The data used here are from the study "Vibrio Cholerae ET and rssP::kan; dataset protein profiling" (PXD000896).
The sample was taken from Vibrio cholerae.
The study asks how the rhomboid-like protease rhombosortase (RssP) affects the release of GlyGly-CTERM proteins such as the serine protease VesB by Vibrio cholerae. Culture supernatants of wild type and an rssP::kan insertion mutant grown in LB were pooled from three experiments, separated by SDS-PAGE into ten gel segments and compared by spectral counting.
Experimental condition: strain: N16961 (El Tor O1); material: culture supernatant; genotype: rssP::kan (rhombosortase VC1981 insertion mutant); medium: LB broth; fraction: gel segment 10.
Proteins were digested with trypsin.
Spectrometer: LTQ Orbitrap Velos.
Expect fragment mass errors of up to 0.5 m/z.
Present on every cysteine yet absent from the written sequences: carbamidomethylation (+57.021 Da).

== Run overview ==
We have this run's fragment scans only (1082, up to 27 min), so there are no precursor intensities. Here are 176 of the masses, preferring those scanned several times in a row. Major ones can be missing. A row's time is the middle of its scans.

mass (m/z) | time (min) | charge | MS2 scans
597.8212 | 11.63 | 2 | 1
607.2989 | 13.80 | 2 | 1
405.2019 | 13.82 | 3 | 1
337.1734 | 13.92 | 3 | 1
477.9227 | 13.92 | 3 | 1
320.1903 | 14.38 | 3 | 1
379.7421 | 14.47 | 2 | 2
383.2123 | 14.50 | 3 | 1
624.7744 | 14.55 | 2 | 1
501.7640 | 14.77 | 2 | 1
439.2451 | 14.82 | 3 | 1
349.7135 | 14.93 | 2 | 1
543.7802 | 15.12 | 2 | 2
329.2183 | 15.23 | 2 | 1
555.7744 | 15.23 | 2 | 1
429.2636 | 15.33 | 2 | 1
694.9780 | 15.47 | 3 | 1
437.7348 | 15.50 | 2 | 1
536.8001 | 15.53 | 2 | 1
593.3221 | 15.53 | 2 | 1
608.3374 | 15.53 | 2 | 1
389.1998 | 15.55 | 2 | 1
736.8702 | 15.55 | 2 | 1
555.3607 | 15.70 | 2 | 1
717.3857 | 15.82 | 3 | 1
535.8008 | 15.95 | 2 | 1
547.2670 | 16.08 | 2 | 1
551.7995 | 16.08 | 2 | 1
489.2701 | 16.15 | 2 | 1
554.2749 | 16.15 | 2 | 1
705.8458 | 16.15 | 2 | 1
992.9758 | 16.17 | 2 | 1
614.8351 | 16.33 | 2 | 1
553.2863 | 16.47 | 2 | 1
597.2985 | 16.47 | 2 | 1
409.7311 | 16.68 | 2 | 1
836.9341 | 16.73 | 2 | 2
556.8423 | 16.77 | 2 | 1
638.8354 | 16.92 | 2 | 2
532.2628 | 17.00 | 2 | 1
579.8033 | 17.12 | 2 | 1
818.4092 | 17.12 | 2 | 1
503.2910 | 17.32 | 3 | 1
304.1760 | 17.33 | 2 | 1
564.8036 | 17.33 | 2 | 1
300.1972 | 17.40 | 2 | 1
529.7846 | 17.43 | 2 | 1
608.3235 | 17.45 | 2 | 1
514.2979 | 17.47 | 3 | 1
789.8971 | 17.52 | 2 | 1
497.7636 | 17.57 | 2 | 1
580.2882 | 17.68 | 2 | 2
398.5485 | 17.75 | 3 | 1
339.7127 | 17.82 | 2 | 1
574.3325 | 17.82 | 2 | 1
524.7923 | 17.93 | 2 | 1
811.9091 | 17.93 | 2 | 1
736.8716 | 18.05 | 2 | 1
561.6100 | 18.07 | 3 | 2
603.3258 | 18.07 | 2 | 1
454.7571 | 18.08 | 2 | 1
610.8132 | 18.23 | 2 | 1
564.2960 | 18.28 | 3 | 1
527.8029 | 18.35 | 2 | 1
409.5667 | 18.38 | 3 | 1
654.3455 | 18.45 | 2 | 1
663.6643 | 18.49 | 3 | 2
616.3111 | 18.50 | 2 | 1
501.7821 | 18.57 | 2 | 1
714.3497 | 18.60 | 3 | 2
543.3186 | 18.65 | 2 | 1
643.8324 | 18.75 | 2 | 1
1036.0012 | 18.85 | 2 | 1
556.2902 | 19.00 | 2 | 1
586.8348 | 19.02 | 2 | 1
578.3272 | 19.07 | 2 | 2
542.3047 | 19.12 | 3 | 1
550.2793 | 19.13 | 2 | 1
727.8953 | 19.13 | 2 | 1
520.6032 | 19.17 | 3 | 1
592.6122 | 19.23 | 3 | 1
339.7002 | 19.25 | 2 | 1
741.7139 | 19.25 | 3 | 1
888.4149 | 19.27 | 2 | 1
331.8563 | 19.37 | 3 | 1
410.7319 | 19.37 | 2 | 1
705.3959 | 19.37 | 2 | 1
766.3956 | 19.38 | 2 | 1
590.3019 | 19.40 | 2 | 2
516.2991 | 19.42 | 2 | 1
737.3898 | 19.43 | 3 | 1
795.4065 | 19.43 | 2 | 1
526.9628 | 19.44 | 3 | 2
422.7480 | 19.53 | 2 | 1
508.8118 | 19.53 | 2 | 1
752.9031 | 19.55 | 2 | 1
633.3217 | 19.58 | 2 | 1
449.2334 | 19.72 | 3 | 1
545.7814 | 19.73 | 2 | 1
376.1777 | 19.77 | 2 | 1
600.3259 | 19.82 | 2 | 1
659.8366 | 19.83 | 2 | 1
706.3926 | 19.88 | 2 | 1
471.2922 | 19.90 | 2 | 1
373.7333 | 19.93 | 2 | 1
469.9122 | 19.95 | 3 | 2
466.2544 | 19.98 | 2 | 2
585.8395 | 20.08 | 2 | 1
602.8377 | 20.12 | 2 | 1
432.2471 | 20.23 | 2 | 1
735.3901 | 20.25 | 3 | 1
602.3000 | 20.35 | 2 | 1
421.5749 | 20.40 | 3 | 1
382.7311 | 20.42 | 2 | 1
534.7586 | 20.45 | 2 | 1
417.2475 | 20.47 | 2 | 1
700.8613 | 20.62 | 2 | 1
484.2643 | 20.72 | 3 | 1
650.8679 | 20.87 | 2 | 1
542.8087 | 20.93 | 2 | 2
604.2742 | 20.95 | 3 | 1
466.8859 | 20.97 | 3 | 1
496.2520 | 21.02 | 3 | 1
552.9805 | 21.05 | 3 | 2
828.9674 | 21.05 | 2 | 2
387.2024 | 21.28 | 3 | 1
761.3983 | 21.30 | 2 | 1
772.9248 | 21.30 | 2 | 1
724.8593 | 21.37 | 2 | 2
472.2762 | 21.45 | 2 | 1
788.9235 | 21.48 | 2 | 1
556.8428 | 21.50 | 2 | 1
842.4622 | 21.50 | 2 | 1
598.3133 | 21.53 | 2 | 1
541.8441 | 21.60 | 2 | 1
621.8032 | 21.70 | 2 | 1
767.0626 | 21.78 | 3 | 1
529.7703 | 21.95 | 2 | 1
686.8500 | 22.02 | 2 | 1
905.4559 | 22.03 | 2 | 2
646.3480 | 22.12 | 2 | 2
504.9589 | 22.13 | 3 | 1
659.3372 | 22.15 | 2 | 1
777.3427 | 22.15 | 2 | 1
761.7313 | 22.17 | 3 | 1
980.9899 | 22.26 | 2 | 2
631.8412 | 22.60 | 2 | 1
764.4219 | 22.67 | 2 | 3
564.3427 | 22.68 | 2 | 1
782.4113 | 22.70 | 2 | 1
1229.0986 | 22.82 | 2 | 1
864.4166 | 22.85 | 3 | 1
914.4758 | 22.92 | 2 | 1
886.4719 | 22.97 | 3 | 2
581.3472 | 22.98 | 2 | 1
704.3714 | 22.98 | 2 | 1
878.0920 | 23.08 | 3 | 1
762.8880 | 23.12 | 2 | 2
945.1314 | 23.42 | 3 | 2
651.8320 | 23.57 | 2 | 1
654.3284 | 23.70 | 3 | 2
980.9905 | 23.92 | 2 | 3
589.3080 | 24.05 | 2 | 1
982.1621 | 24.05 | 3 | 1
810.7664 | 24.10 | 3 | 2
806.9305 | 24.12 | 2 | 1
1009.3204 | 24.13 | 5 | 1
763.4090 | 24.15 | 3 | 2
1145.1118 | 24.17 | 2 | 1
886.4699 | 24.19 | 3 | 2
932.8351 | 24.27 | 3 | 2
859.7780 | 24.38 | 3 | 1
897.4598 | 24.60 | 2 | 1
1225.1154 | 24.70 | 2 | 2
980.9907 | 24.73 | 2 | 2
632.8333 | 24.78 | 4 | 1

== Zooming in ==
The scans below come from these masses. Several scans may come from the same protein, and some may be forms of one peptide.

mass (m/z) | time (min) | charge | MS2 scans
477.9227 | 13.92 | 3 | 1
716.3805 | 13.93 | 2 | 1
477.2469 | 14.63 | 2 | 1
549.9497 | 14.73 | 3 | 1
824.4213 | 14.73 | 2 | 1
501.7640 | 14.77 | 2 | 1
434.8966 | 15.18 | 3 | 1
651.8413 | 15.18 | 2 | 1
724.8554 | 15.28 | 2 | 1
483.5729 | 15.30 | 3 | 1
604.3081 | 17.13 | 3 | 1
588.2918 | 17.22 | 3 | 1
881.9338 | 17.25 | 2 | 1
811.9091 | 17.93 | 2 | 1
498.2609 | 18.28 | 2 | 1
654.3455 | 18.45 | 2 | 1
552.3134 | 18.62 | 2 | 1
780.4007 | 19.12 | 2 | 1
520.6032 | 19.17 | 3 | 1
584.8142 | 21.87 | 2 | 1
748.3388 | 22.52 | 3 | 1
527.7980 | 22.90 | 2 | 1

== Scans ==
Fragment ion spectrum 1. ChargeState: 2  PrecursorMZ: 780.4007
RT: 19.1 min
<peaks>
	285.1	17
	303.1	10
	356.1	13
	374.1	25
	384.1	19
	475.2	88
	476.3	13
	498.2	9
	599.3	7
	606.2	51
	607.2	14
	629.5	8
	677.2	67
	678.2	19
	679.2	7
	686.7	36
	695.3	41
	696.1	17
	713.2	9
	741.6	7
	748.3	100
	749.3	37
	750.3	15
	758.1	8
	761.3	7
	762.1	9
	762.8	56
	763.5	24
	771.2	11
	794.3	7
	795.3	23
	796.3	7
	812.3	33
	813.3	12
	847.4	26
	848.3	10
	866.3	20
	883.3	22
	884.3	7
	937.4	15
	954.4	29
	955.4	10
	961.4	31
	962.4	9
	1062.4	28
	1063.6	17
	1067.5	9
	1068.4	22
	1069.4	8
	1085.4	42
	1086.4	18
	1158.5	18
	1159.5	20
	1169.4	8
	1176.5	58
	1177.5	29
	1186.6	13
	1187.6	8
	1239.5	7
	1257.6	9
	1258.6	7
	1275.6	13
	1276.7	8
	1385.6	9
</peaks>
Explained peaks: 285.1 b3; 303.1 y2; 356.1 a4 or y3-H2O; 374.1 y3; 384.1 b4; 475.2 y4; 476.3 y4 M+1; 498.2 b5; 599.3 b6; 606.2 y5; 607.2 y5 M+1; 677.2 y6; 678.2 y6 M+1; 695.3 y13++ or b7-H2O; 713.2 b7; 748.3 y7; 749.3 y7 M+1; 771.2 prec-H2O++; 794.3 b8-H2O; 795.3 b8-NH3; 796.3 b8-NH3 M+1; 812.3 b8; 813.3 b8 M+1; 847.4 y8; 848.3 y8 M+1; 866.3 b9-NH3; 883.3 b9; 884.3 b9 M+1; 937.4 b10-NH3; 954.4 b10; 955.4 b10 M+1; 961.4 y9; 962.4 y9 M+1; 1062.4 y10; 1063.6 y10 M+1; 1067.5 b11-H2O; 1068.4 b11-NH3; 1069.4 b11-NH3 M+1; 1085.4 b11; 1086.4 b11 M+1; 1158.5 y11-H2O or a12; 1159.5 y11-NH3; 1169.4 b12-NH3; 1176.5 y11; 1177.5 y11 M+1; 1186.6 b12; 1187.6 b12 M+1; 1239.5 b13-H2O; 1257.6 b13; 1275.6 y12; 1276.7 y12 M+1; 1385.6 b14
Candidates: {"AVNVNTNVAAMTAQR": "99%"}
From: Flagellin D (flaD, P0C6C6)

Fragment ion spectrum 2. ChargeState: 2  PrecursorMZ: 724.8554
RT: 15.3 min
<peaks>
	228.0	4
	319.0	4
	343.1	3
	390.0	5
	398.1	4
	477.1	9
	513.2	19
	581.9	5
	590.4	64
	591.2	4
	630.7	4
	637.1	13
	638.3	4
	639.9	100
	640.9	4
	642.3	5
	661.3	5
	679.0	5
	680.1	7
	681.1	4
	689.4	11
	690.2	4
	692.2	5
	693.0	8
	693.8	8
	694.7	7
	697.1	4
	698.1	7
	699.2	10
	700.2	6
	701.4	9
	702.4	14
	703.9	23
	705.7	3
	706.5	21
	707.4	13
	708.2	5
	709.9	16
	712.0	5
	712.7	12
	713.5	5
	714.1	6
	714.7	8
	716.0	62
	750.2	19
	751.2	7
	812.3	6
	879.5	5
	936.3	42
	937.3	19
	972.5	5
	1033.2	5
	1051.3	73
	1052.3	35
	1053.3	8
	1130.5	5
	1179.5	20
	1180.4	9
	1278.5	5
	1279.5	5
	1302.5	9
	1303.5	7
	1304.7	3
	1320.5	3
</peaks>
Explained peaks: 319.0 y3; 390.0 y4; 398.1 b4; 477.1 y5; 513.2 b5; 590.4 y11++; 637.1 y6; 638.3 y6 M+1; 639.9 y12++; 689.4 y13++; 699.2 b7; 716.0 prec-H2O++; 750.2 y7; 751.2 y7 M+1; 812.3 b8; 936.3 y9; 937.3 y9 M+1; 972.5 b9; 1033.2 y10-H2O; 1051.3 y10; 1052.3 y10 M+1; 1130.5 b11; 1179.5 y11; 1180.4 y11 M+1; 1278.5 y12; 1279.5 y12 M+1; 1302.5 b13; 1303.5 b13 M+1
Candidates: {"AVVKDGELCSAGDK": "99%"}
From: Spindolin (F0M16_10120, A0A5Q6PJ66)

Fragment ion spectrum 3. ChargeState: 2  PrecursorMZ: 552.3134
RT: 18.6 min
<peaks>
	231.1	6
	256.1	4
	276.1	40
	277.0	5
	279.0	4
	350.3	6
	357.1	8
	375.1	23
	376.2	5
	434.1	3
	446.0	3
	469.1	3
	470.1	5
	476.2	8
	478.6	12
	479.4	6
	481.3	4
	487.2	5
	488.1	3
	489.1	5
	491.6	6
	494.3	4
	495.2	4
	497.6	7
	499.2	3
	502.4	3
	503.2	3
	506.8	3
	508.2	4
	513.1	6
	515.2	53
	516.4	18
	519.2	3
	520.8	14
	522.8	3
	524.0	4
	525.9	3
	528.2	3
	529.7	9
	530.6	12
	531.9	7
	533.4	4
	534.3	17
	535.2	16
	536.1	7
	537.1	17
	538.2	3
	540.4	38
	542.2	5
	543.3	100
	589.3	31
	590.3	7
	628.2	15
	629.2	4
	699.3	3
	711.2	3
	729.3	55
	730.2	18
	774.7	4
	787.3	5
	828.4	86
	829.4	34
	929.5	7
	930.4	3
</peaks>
Explained peaks: 276.1 b2; 357.1 b3-H2O; 375.1 b3; 376.2 b3 M+1; 476.2 b4; 478.6 y8++; 515.2 y4; 516.4 y4 M+1; 543.3 prec-H2O++; 589.3 b5; 590.3 b5 M+1; 628.2 y5; 629.2 y5 M+1; 711.2 y6-H2O; 729.3 y6; 730.2 y6 M+1; 828.4 y7; 829.4 y7 M+1; 929.5 b8; 930.4 b8 M+1
Candidates: {"FKVTLPQDR": "99%"}
From: Spindolin (F0M16_10120, A0A5Q6PJ66)

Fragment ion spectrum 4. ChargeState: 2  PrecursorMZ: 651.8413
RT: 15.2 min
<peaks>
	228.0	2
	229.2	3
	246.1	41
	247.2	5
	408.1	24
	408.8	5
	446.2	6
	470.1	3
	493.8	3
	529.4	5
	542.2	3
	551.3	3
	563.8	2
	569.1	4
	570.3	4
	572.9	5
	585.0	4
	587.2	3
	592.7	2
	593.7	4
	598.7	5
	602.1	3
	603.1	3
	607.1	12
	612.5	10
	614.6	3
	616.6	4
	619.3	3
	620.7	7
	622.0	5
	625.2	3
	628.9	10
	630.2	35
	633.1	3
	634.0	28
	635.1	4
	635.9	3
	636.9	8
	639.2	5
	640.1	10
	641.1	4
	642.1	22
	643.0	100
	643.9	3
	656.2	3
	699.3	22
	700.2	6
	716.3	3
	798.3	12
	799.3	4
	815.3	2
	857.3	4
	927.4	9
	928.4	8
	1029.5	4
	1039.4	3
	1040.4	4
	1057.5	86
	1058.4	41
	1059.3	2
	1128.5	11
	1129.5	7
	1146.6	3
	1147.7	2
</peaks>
Explained peaks: 246.1 y2 or b3; 408.1 y8++; 446.2 y4; 470.1 b5-H2O; 569.1 b6-H2O; 572.9 y11++; 587.2 b6; 643.0 prec-H2O++; 699.3 y7-NH3; 700.2 y7-NH3 M+1; 716.3 y7; 798.3 y8-NH3; 799.3 y8-NH3 M+1; 815.3 y8; 857.3 b9; 927.4 y9-NH3; 1029.5 a11; 1057.5 y10 or b11; 1128.5 b12; 1129.5 b12 M+1
Candidates: {"GTSLEVGGRAEAR": "99%"}
From: Outer membrane protein U (ompU, P0C6Q6)

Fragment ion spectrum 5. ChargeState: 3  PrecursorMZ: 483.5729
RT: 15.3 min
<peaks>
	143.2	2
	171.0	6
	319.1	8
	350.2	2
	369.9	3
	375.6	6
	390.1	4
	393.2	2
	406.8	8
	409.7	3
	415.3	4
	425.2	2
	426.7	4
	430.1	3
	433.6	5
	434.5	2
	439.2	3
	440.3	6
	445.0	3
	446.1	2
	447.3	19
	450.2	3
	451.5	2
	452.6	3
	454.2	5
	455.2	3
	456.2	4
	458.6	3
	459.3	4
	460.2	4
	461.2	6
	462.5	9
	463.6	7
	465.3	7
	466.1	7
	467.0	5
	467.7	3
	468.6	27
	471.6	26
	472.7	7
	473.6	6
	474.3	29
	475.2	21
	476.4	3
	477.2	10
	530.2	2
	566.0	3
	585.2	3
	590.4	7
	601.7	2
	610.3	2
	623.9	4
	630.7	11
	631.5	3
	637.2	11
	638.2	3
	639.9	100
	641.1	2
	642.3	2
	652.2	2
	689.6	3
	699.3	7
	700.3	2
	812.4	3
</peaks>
The same neutral mass as scan 2, at another charge and at about the same time. Recurring here: scan 2's b7, b8, y3, y4, y5, y6 and y12++.
Explained peaks: 171.0 b2; 319.1 y3; 375.6 y7++; 390.1 y4; 406.8 b8++; 468.6 y9++; 477.2 y5; 530.2 b10++; 630.7 y12-H2O++; 637.2 y6; 638.2 y6 M+1; 639.9 y12++; 699.3 b7; 700.3 b7 M+1; 812.4 b8
Candidates: {"AVVKDGELCSAGDK": "99%"}
From: Spindolin (F0M16_10120, A0A5Q6PJ66)

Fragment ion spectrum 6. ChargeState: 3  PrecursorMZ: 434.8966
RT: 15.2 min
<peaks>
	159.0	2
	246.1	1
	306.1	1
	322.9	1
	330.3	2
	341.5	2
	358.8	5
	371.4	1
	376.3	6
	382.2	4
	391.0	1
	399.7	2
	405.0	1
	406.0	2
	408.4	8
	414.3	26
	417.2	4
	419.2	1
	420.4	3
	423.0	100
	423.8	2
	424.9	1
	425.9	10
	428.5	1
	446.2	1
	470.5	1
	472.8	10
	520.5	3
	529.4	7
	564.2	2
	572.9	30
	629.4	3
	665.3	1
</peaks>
Explained peaks: 358.8 y7++; 382.2 y11+++; 408.4 y8++; 420.4 b9-H2O++; 472.8 y9++; 572.9 y11++
Candidates: {"GTSLEVGGRAEAR": "99%"}
From: Outer membrane protein U (ompU, P0C6Q6)

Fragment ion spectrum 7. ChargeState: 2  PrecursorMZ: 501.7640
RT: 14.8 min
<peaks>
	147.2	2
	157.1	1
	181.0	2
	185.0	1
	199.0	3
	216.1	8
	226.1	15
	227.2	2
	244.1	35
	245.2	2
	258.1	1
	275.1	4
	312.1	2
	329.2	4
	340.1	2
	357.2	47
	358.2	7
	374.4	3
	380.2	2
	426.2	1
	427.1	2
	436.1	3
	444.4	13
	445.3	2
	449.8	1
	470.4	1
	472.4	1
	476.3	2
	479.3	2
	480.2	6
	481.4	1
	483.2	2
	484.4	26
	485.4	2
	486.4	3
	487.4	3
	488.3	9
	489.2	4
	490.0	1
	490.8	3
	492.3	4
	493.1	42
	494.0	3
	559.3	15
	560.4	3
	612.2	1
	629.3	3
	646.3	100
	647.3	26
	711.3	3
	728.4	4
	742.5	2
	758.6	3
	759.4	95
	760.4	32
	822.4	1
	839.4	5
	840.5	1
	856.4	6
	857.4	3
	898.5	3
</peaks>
Explained peaks: 216.1 a2; 226.1 b2-H2O; 244.1 b2; 275.1 y2; 329.2 a3; 340.1 b3-NH3; 357.2 b3; 358.2 b3 M+1; 374.4 y3; 380.2 y7++; 427.1 b4-NH3; 444.4 b4; 445.3 b4 M+1; 488.3 y4; 489.2 y4 M+1; 493.1 prec-H2O++; 559.3 y5; 560.4 y5 M+1; 646.3 y6; 647.3 y6 M+1; 711.3 b7-NH3; 728.4 b7; 759.4 y7; 760.4 y7 M+1; 839.4 b8-NH3; 840.5 b8-NH3 M+1; 856.4 b8; 857.4 b8 M+1
Candidates: {"NEISANVQK": "99%"}
From: Spindolin (F0M16_10120, A0A5Q6PJ66)

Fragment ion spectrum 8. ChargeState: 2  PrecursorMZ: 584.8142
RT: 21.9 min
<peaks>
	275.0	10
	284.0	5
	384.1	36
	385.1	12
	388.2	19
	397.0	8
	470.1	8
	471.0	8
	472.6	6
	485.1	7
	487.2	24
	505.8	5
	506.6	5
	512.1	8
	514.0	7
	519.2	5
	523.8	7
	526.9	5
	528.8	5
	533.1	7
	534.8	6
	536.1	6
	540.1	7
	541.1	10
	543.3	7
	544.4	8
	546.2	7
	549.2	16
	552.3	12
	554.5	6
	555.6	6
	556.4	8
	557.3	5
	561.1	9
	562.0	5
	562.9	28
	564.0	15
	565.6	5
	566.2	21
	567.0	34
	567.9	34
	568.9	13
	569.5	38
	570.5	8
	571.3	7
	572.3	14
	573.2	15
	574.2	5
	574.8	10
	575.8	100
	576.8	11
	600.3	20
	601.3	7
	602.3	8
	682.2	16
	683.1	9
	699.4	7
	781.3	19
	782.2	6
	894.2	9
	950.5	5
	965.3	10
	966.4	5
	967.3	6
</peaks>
Explained peaks: 275.0 y3; 388.2 y4; 470.1 b4; 487.2 y5; 541.1 a5; 575.8 prec-H2O++; 600.3 y6; 601.3 y6 M+1; 682.2 b6; 683.1 b6 M+1; 699.4 y7; 781.3 b7; 782.2 b7 M+1; 894.2 b8; 965.3 b9; 966.4 b9 M+1
Candidates: {"(-17.03)-QNDEVIVLAGK": "99%"}
From: Large ribosomal subunit protein uL24 (rplX, Q9KNZ5)

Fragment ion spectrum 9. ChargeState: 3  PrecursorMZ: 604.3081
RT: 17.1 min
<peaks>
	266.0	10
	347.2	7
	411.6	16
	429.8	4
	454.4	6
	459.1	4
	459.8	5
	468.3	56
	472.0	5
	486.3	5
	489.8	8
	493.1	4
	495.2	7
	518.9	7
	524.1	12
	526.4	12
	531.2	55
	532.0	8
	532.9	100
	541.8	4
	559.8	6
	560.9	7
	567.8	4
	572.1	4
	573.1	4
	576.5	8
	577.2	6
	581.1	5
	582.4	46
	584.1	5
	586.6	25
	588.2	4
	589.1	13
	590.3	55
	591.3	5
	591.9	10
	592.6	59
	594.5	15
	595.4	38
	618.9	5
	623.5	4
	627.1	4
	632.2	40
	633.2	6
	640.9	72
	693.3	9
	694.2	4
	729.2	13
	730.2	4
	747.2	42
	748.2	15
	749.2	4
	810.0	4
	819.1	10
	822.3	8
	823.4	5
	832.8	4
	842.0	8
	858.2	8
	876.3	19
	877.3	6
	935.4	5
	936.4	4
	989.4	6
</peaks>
Explained peaks: 266.0 y4++; 411.6 b7++; 468.3 b8++; 493.1 b4; 495.2 y8++; 531.2 y4; 532.0 y4 M+1; 532.9 b9++; 559.8 y9++; 577.2 b5-NH3; 590.3 b10++; 632.2 y5; 633.2 y5 M+1; 640.9 b11++; 693.3 b6; 694.2 b6 M+1; 729.2 y6-H2O; 747.2 y6; 748.2 y6 M+1; 819.1 b14++; 822.3 b7; 823.4 b7 M+1; 842.0 y14++; 876.3 y7; 877.3 y7 M+1; 935.4 b8; 936.4 b8 M+1; 989.4 y8
Candidates: {"KINHTVELEDTPCVR": "99%"}
From: Large ribosomal subunit protein uL30 (rpmD, Q9KP02)

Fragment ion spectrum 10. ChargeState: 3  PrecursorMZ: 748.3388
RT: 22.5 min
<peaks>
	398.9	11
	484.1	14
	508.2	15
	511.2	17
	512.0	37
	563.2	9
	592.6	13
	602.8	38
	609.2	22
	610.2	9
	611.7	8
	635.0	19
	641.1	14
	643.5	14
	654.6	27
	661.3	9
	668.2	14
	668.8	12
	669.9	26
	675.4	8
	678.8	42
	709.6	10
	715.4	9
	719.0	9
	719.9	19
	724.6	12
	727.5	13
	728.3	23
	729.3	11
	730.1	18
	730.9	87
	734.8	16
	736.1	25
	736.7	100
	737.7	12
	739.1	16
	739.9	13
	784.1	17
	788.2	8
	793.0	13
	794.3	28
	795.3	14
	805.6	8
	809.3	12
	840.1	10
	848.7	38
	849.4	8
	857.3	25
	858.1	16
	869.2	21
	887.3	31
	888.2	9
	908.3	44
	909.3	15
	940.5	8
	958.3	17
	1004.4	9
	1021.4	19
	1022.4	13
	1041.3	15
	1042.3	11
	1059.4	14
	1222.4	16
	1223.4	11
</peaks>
Explained peaks: 508.2 y4; 511.2 y9++; 512.0 b5-H2O; 592.6 y10++; 602.8 b11-H2O++; 609.2 y5; 610.2 y5 M+1; 611.7 b11++; 643.5 y11++; 668.2 b12++; 678.8 y12++; 728.3 y13++; 788.2 b7; 793.0 y14++; 794.3 y7; 795.3 y7 M+1; 857.3 y15++; 887.3 b8; 888.2 b8 M+1; 908.3 y8; 909.3 y8 M+1; 958.3 b9; 1004.4 y9-NH3; 1021.4 y9; 1022.4 y9 M+1; 1059.4 b10; 1222.4 b11; 1223.4 b11 M+1
Candidates: {"EGDDIEEVATYINGQTDM(+15.99)VK": "99%"}
From: Flagellin D (flaD, P0C6C6)

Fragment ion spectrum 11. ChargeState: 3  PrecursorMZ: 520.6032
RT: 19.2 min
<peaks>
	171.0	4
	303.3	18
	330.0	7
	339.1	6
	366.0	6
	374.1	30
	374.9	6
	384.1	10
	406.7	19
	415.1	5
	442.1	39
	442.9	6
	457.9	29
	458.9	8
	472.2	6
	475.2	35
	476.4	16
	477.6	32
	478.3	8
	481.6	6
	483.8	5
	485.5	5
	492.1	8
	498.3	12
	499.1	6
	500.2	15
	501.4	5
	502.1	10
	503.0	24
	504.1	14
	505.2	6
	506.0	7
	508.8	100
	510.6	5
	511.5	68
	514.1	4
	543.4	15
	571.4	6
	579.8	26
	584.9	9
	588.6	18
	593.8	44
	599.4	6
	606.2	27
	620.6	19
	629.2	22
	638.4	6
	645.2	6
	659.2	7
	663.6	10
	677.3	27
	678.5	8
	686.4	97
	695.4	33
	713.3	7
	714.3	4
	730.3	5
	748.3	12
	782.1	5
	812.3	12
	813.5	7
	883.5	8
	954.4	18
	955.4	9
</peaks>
Same neutral mass as scan 1, in a different charge state and at about the same time. Shared peaks include that scan's b8, b9, b10, y3, y4, y5, y6 and y7.
Explained peaks: 171.0 b2; 339.1 y6++; 374.1 y3; 384.1 b4; 406.7 b8++; 442.1 b9++; 475.2 y4; 477.6 b10++; 498.3 b5; 543.4 b11++; 579.8 y11-H2O++; 584.9 b12-H2O++; 588.6 y11++; 593.8 b12++; 599.4 b6; 606.2 y5; 629.2 b13++ or y12-H2O++; 638.4 y12++; 659.2 y6-H2O; 677.3 y6; 686.4 y13-H2O++; 695.4 y13++; 713.3 b7; 730.3 y7-H2O; 748.3 y7; 812.3 b8; 813.5 b8 M+1; 883.5 b9; 954.4 b10; 955.4 b10 M+1
Candidates: {"AVNVNTNVAAMTAQR": "99%"}
From: Flagellin D (flaD, P0C6C6)

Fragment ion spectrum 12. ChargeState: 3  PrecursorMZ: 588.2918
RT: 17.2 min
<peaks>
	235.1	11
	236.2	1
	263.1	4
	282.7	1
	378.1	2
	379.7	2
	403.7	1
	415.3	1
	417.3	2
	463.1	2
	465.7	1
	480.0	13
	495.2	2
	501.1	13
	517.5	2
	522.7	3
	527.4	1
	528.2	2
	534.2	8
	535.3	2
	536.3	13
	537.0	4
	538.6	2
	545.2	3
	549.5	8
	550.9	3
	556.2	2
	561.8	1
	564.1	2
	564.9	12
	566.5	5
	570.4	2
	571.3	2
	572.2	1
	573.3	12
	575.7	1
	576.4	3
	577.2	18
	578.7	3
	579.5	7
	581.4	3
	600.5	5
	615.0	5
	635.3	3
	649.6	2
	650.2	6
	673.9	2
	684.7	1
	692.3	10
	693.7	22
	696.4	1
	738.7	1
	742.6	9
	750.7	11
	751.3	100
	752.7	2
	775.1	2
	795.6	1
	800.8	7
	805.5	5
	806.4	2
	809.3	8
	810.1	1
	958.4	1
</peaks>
Explained peaks: 235.1 a2; 263.1 b2; 480.0 b8++; 501.1 y13+++; 536.3 b9++; 564.9 b10++; 581.4 y10++; 600.5 b11++; 635.3 y5; 673.9 b12++; 692.3 y6; 693.7 y12++; 751.3 y13++; 805.5 y7; 806.4 y7 M+1
Candidates: {"YVDSHRAELGAFQNR": "99%"}
From: Flagellin D (flaD, P0C6C6) (or a close relative)

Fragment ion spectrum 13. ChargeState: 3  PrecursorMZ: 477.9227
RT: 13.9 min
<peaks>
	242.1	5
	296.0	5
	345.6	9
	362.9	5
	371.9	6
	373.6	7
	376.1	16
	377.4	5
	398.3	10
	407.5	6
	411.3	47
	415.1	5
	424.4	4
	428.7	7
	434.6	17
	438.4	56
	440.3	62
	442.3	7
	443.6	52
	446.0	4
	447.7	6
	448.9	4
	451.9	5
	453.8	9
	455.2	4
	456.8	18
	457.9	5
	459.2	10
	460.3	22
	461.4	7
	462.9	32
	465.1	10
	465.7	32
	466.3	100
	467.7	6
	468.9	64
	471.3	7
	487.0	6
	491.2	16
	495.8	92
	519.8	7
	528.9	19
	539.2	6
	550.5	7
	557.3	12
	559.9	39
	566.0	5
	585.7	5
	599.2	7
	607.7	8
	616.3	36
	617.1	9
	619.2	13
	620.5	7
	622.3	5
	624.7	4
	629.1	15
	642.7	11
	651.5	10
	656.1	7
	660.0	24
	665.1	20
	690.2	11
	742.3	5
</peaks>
Explained peaks: 345.6 y6++; 376.1 y3; 398.3 b8-H2O++; 411.3 y11+++; 438.4 y8++; 440.3 y12+++; 442.3 b4; 471.3 b9++; 491.2 y4; 495.8 y9++; 528.9 b10++; 539.2 b5-H2O; 557.3 b5; 559.9 y10++; 616.3 y11++; 619.2 y5; 629.1 b12++; 660.0 y12++; 690.2 y6; 742.3 b7
Candidates: {"LSLKDGKAQDNSR": "99%"}
From: Outer membrane protein U (ompU, P0C6Q6)

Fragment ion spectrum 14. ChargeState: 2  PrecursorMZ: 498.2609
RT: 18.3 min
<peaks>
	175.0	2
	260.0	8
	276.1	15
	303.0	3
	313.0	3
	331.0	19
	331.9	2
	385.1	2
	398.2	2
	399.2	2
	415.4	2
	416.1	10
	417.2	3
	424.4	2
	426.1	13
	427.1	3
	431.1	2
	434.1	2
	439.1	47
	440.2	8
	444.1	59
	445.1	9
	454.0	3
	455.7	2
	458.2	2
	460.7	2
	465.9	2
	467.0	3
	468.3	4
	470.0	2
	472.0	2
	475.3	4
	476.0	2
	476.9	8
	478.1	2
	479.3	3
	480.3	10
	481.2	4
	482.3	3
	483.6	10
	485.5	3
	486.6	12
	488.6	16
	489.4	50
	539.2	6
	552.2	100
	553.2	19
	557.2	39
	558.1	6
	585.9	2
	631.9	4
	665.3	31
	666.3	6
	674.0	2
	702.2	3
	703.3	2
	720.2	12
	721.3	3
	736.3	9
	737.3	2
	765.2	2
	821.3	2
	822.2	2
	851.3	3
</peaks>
Explained peaks: 175.0 y1; 260.0 b3; 276.1 y2; 313.0 b4-H2O; 331.0 b4; 416.1 a5; 426.1 b5-H2O or y7++; 439.1 y3; 440.2 y3 M+1; 444.1 b5; 445.1 b5 M+1; 489.4 prec-H2O++; 539.2 b6-H2O; 552.2 y4; 553.2 y4 M+1; 557.2 b6; 558.1 b6 M+1; 665.3 y5; 666.3 y5 M+1; 702.2 b7-H2O; 703.3 b7-H2O M+1; 720.2 b7; 721.3 b7 M+1; 736.3 y6; 737.3 y6 M+1; 821.3 b8; 851.3 y7
Candidates: {"SGDAILYTR": "99%"}
From: Spindolin (F0M16_10120, A0A5Q6PJ66)

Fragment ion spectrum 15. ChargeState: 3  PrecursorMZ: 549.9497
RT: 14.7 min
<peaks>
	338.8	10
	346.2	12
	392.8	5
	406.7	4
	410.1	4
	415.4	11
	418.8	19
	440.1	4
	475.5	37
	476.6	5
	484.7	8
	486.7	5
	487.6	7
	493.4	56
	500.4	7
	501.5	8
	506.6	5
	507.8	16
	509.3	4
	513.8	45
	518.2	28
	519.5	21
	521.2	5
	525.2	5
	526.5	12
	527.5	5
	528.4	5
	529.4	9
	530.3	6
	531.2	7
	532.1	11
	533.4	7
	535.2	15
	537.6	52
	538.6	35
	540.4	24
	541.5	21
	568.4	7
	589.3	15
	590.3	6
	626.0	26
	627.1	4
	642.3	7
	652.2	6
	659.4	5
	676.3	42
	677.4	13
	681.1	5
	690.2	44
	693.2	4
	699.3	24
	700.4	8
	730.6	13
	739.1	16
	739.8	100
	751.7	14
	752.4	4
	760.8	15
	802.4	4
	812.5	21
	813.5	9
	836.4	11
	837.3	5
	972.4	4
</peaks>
Relative to scan 5, the neutral mass is about 199.13 Da heavier. Shared peaks include scan 5's b7, b8 and b8++. Shifted by that mass, divided by the ion's charge: scan 5's y3 to 518.2 (y5 here), y4 to 589.3 (y6 here), y5 to 676.3 (y7 here), y6 to 836.4 (y8 here), y7++ to 475.5 (y9++ here).
Explained peaks: 338.8 y7++; 346.2 y3; 406.7 b8++; 418.8 y8++; 475.5 y9++; 486.7 b9++; 493.4 y14+++; 501.5 b15+++; 518.2 y5; 526.5 y15+++; 568.4 y11++; 589.3 y6; 590.3 y6 M+1; 626.0 y12++; 676.3 y7; 677.4 y7 M+1; 690.2 y13++; 699.3 b7; 700.4 b7 M+1; 739.8 y14++; 751.7 b15++; 812.5 b8; 813.5 b8 M+1; 836.4 y8; 837.3 y8 M+1; 972.4 b9
Candidates: {"AVVKDGELCSAGDKAK": "99%"}
From: Spindolin (F0M16_10120, A0A5Q6PJ66)

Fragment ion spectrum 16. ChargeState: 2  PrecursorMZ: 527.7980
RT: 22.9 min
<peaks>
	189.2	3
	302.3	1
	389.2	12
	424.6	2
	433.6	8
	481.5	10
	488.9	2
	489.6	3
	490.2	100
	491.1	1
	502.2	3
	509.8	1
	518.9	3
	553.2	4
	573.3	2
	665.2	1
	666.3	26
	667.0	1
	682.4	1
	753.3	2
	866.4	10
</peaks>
Explained peaks: 189.2 y2; 389.2 y4; 502.2 y5; 518.9 prec-H2O++; 553.2 b6; 666.3 b7; 753.3 b8; 866.4 b9
Candidates: {"QAPNAALSLLG": "99%"}
From: Flagellin D (flaD, P0C6C6)

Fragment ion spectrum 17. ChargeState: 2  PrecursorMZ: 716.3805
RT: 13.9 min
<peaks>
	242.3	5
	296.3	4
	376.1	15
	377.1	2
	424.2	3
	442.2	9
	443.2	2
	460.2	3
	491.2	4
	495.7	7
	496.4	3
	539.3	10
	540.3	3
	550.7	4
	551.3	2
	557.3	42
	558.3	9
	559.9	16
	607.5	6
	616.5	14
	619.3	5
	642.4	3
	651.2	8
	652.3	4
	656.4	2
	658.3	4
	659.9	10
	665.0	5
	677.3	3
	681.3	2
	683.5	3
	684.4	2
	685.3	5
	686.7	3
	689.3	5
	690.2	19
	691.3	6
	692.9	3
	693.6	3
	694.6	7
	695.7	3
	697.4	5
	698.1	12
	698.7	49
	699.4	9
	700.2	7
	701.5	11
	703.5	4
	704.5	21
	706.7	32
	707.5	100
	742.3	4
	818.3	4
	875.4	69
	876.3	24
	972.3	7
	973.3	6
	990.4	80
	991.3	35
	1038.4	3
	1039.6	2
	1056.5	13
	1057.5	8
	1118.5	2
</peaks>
The same neutral mass as scan 13, at another charge and at about the same time. The peaks in common include scan 13's y3, y4, y5, y6, y9++, y10++, y11++ and y12++.
Explained peaks: 296.3 b3-H2O; 376.1 y3; 377.1 y3 M+1; 424.2 b4-H2O; 442.2 b4; 443.2 b4 M+1; 491.2 y4; 495.7 y9++; 539.3 b5-H2O; 557.3 b5; 558.3 b5 M+1; 559.9 y10++; 616.5 y11++; 619.3 y5; 659.9 y12++; 690.2 y6; 691.3 y6 M+1; 707.5 prec-H2O++; 742.3 b7; 818.3 y7; 875.4 y8; 876.3 y8 M+1; 972.3 y9-H2O; 990.4 y9; 991.3 y9 M+1; 1038.4 b10-H2O; 1056.5 b10; 1057.5 b10 M+1; 1118.5 y10
Candidates: {"LSLKDGKAQDNSR": "99%"}
From: Outer membrane protein U (ompU, P0C6Q6)

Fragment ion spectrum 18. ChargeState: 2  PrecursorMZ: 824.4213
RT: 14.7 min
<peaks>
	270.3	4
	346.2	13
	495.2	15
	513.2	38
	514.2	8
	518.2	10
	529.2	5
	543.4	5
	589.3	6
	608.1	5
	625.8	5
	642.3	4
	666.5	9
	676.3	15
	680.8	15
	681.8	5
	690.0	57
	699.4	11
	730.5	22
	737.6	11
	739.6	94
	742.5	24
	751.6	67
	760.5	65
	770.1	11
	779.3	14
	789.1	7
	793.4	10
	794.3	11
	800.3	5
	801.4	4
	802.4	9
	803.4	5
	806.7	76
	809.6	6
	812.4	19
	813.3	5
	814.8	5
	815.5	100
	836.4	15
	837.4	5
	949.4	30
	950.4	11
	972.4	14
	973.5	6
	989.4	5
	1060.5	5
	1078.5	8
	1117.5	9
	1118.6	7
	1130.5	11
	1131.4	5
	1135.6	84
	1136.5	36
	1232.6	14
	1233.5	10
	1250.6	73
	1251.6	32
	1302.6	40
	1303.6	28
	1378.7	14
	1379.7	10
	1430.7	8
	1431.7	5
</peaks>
The same neutral mass as scan 15, in a different charge state and at about the same time. Shared peaks include scan 15's y3, y5, y6, y7, y8, y12++, y13++ and y14++.
Explained peaks: 270.3 b3; 346.2 y3; 495.2 b5-H2O; 513.2 b5; 514.2 b5 M+1; 518.2 y5; 589.3 y6; 625.8 y12++; 676.3 y7; 680.8 y13-H2O++; 690.0 y13++; 699.4 b7; 730.5 y14-H2O++; 739.6 y14++; 751.6 b15++; 789.1 y15++; 812.4 b8; 813.3 b8 M+1; 815.5 prec-H2O++; 836.4 y8; 837.4 y8 M+1; 949.4 y9; 950.4 y9 M+1; 972.4 b9; 973.5 b9 M+1; 1060.5 y10-H2O; 1078.5 y10; 1117.5 y11-H2O; 1130.5 b11; 1131.4 b11 M+1; 1135.6 y11; 1136.5 y11 M+1; 1232.6 y12-H2O; 1250.6 y12; 1251.6 y12 M+1; 1302.6 b13; 1303.6 b13 M+1; 1378.7 y13; 1379.7 y13 M+1; 1430.7 b14; 1431.7 b14 M+1
Candidates: {"AVVKDGELCSAGDKAK": "99%"}
From: Spindolin (F0M16_10120, A0A5Q6PJ66)

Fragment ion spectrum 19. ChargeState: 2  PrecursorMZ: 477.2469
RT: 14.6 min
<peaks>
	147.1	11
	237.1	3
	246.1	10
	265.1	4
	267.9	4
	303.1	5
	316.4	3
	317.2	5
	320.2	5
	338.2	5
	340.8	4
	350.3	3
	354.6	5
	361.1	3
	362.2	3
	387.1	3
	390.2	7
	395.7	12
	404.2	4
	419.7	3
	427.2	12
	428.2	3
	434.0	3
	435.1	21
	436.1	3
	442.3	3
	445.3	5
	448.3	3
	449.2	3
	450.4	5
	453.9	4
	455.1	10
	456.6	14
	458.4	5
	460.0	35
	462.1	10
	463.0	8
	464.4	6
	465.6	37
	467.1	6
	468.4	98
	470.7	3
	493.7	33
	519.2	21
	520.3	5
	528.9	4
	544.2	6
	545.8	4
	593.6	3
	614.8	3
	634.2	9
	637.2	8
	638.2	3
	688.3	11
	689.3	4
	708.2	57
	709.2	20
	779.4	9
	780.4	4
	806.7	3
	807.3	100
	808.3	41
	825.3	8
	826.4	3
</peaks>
Explained peaks: 147.1 y1; 246.1 y2; 303.1 b2-NH3; 317.2 y3; 320.2 b2; 395.7 y7++; 435.1 b3; 436.1 b3 M+1; 468.4 prec-H2O++; 519.2 y5; 520.3 y5 M+1; 634.2 y6; 637.2 b5; 638.2 b5 M+1; 708.2 b6; 709.2 b6 M+1; 779.4 a7; 807.3 b7; 808.3 b7 M+1
Candidates: {"YRDMAAVK": "98%"}
From: Spindolin (F0M16_10120, A0A5Q6PJ66)

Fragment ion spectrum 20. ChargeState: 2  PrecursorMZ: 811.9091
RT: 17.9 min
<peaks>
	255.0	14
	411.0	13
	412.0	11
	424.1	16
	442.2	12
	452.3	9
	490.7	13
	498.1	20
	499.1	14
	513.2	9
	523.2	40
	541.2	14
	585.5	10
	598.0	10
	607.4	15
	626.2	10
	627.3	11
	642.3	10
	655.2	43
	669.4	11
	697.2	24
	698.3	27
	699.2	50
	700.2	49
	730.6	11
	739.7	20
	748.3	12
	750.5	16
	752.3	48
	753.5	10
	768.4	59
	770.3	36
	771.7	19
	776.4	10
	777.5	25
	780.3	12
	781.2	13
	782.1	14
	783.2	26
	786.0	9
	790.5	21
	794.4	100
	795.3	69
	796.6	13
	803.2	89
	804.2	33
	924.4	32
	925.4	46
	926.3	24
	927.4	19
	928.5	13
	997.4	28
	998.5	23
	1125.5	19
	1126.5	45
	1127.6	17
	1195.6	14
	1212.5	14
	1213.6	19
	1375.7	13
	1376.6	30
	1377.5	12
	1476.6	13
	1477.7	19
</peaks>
Explained peaks: 411.0 y3; 498.1 y4; 626.2 y5; 655.2 y11++; 697.2 y6; 699.2 b6; 776.4 y13++; 803.2 prec-H2O++; 924.4 y8; 997.4 b9; 1125.5 b10; 1212.5 b11; 1375.7 b12; 1476.6 b13
Candidates: {"ANERIDNIAQSYTK": "99%"}
From: Major outer membrane lipoprotein Lpp (lpp, Q9KNA6)

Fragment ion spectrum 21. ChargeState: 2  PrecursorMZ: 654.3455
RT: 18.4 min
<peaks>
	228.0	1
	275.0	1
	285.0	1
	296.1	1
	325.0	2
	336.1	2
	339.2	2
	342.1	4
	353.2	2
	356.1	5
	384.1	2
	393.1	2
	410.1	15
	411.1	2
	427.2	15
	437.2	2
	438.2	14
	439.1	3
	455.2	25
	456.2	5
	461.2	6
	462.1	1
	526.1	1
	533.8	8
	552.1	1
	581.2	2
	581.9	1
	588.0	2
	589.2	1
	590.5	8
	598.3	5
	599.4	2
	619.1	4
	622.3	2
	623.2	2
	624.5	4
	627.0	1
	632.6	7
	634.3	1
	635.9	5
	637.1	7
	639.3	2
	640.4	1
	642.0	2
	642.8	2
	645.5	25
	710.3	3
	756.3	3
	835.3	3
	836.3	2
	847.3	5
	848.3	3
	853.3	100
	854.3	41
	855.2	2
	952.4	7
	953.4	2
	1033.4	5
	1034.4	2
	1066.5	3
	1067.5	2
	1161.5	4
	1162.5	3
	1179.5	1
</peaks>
Explained peaks: 275.0 y2; 356.1 b4; 427.2 a5 or y7++; 438.2 b5-NH3; 439.1 b5-NH3 M+1; 455.2 b5; 456.2 b5 M+1; 461.2 y3; 462.1 y3 M+1; 533.8 y9++; 590.5 y10++; 598.3 y4; 599.4 y4 M+1; 639.3 b7; 640.4 b7 M+1; 645.5 prec-H2O++; 710.3 b8; 756.3 y6; 835.3 y7-H2O; 847.3 b9; 848.3 b9 M+1; 853.3 y7; 854.3 y7 M+1; 952.4 y8; 953.4 y8 M+1; 1033.4 b10; 1034.4 b10 M+1; 1066.5 y9; 1067.5 y9 M+1; 1161.5 b11
Candidates: {"AGLNVPSAHWQK": "99%"}
From: Spindolin (F0M16_10120, A0A5Q6PJ66)

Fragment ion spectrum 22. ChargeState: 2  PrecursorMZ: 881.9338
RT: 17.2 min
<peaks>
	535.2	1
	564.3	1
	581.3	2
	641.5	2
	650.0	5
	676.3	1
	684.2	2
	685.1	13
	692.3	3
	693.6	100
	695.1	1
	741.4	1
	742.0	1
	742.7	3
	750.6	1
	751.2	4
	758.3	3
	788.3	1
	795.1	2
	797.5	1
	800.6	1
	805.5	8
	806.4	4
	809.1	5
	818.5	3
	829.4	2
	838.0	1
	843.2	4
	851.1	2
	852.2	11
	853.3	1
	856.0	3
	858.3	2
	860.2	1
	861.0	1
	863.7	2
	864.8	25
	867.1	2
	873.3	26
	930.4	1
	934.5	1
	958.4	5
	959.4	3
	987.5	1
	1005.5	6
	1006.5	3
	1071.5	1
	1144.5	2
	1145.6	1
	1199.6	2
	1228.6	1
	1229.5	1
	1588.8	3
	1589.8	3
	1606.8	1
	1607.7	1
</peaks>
Same neutral mass as scan 12, at another charge and at about the same time. Shared peaks include that scan's y6, y7 and y12++.
Explained peaks: 564.3 y4; 650.0 y11++; 692.3 y6; 693.6 y12++; 758.3 b6; 805.5 y7; 806.4 y7 M+1; 958.4 b8; 959.4 b8 M+1; 1005.5 y9; 1006.5 y9 M+1; 1071.5 b9; 1199.6 b11; 1588.8 b14; 1589.8 b14 M+1
Candidates: {"YVDSHRAELGAFQNR": "99%"}
From: Flagellin D (flaD, P0C6C6) (or a close relative)

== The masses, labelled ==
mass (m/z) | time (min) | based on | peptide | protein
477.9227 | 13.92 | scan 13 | LSLKDGKAQDNSR | ompU
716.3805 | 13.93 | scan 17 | LSLKDGKAQDNSR | ompU
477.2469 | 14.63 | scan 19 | YRDMAAVK | Spindolin (A0A5Q6PJ66)
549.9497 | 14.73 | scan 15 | AVVKDGELCSAGDKAK | Spindolin (A0A5Q6PJ66)
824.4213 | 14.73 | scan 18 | AVVKDGELCSAGDKAK | Spindolin (A0A5Q6PJ66)
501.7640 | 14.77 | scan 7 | NEISANVQK | Spindolin (A0A5Q6PJ66)
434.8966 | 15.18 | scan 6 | GTSLEVGGRAEAR | ompU
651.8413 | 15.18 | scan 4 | GTSLEVGGRAEAR | ompU
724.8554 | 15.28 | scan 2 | AVVKDGELCSAGDK | Spindolin (A0A5Q6PJ66)
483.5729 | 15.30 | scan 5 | AVVKDGELCSAGDK | Spindolin (A0A5Q6PJ66)
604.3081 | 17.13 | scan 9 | KINHTVELEDTPCVR | rpmD
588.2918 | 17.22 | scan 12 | YVDSHRAELGAFQNR | flaD (or a close relative)
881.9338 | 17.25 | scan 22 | YVDSHRAELGAFQNR | flaD (or a close relative)
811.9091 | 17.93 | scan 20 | ANERIDNIAQSYTK | lpp
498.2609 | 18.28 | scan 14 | SGDAILYTR | Spindolin (A0A5Q6PJ66)
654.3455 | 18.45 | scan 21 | AGLNVPSAHWQK | Spindolin (A0A5Q6PJ66)
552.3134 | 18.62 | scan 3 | FKVTLPQDR | Spindolin (A0A5Q6PJ66)
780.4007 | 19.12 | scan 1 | AVNVNTNVAAMTAQR | flaD
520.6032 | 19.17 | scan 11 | AVNVNTNVAAMTAQR | flaD
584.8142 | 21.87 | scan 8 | (-17.03)-QNDEVIVLAGK | rplX
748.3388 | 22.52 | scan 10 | EGDDIEEVATYINGQTDM(+15.99)VK | flaD
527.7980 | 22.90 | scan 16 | QAPNAALSLLG | flaD

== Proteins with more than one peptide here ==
- Scans 1, 10, 11, 12, 16 and 22: 4 peptides of Flagellin D (flaD, P0C6C6). These scans cover residues 2-16, 215-234, 300-314 and 367-377 of its 377 residues. 1 of the peptides could also come from a close relative.
- Scans 2, 3, 5, 7, 14, 15, 18, 19 and 21: 7 peptides of Spindolin (F0M16_10120, A0A5Q6PJ66). These scans cover residues 84-128 and 193-210 of its 402 residues.
- Scans 4, 6, 13 and 17: 2 peptides of Outer membrane protein U (ompU, P0C6Q6). These scans cover residues 40-65 of its 341 residues.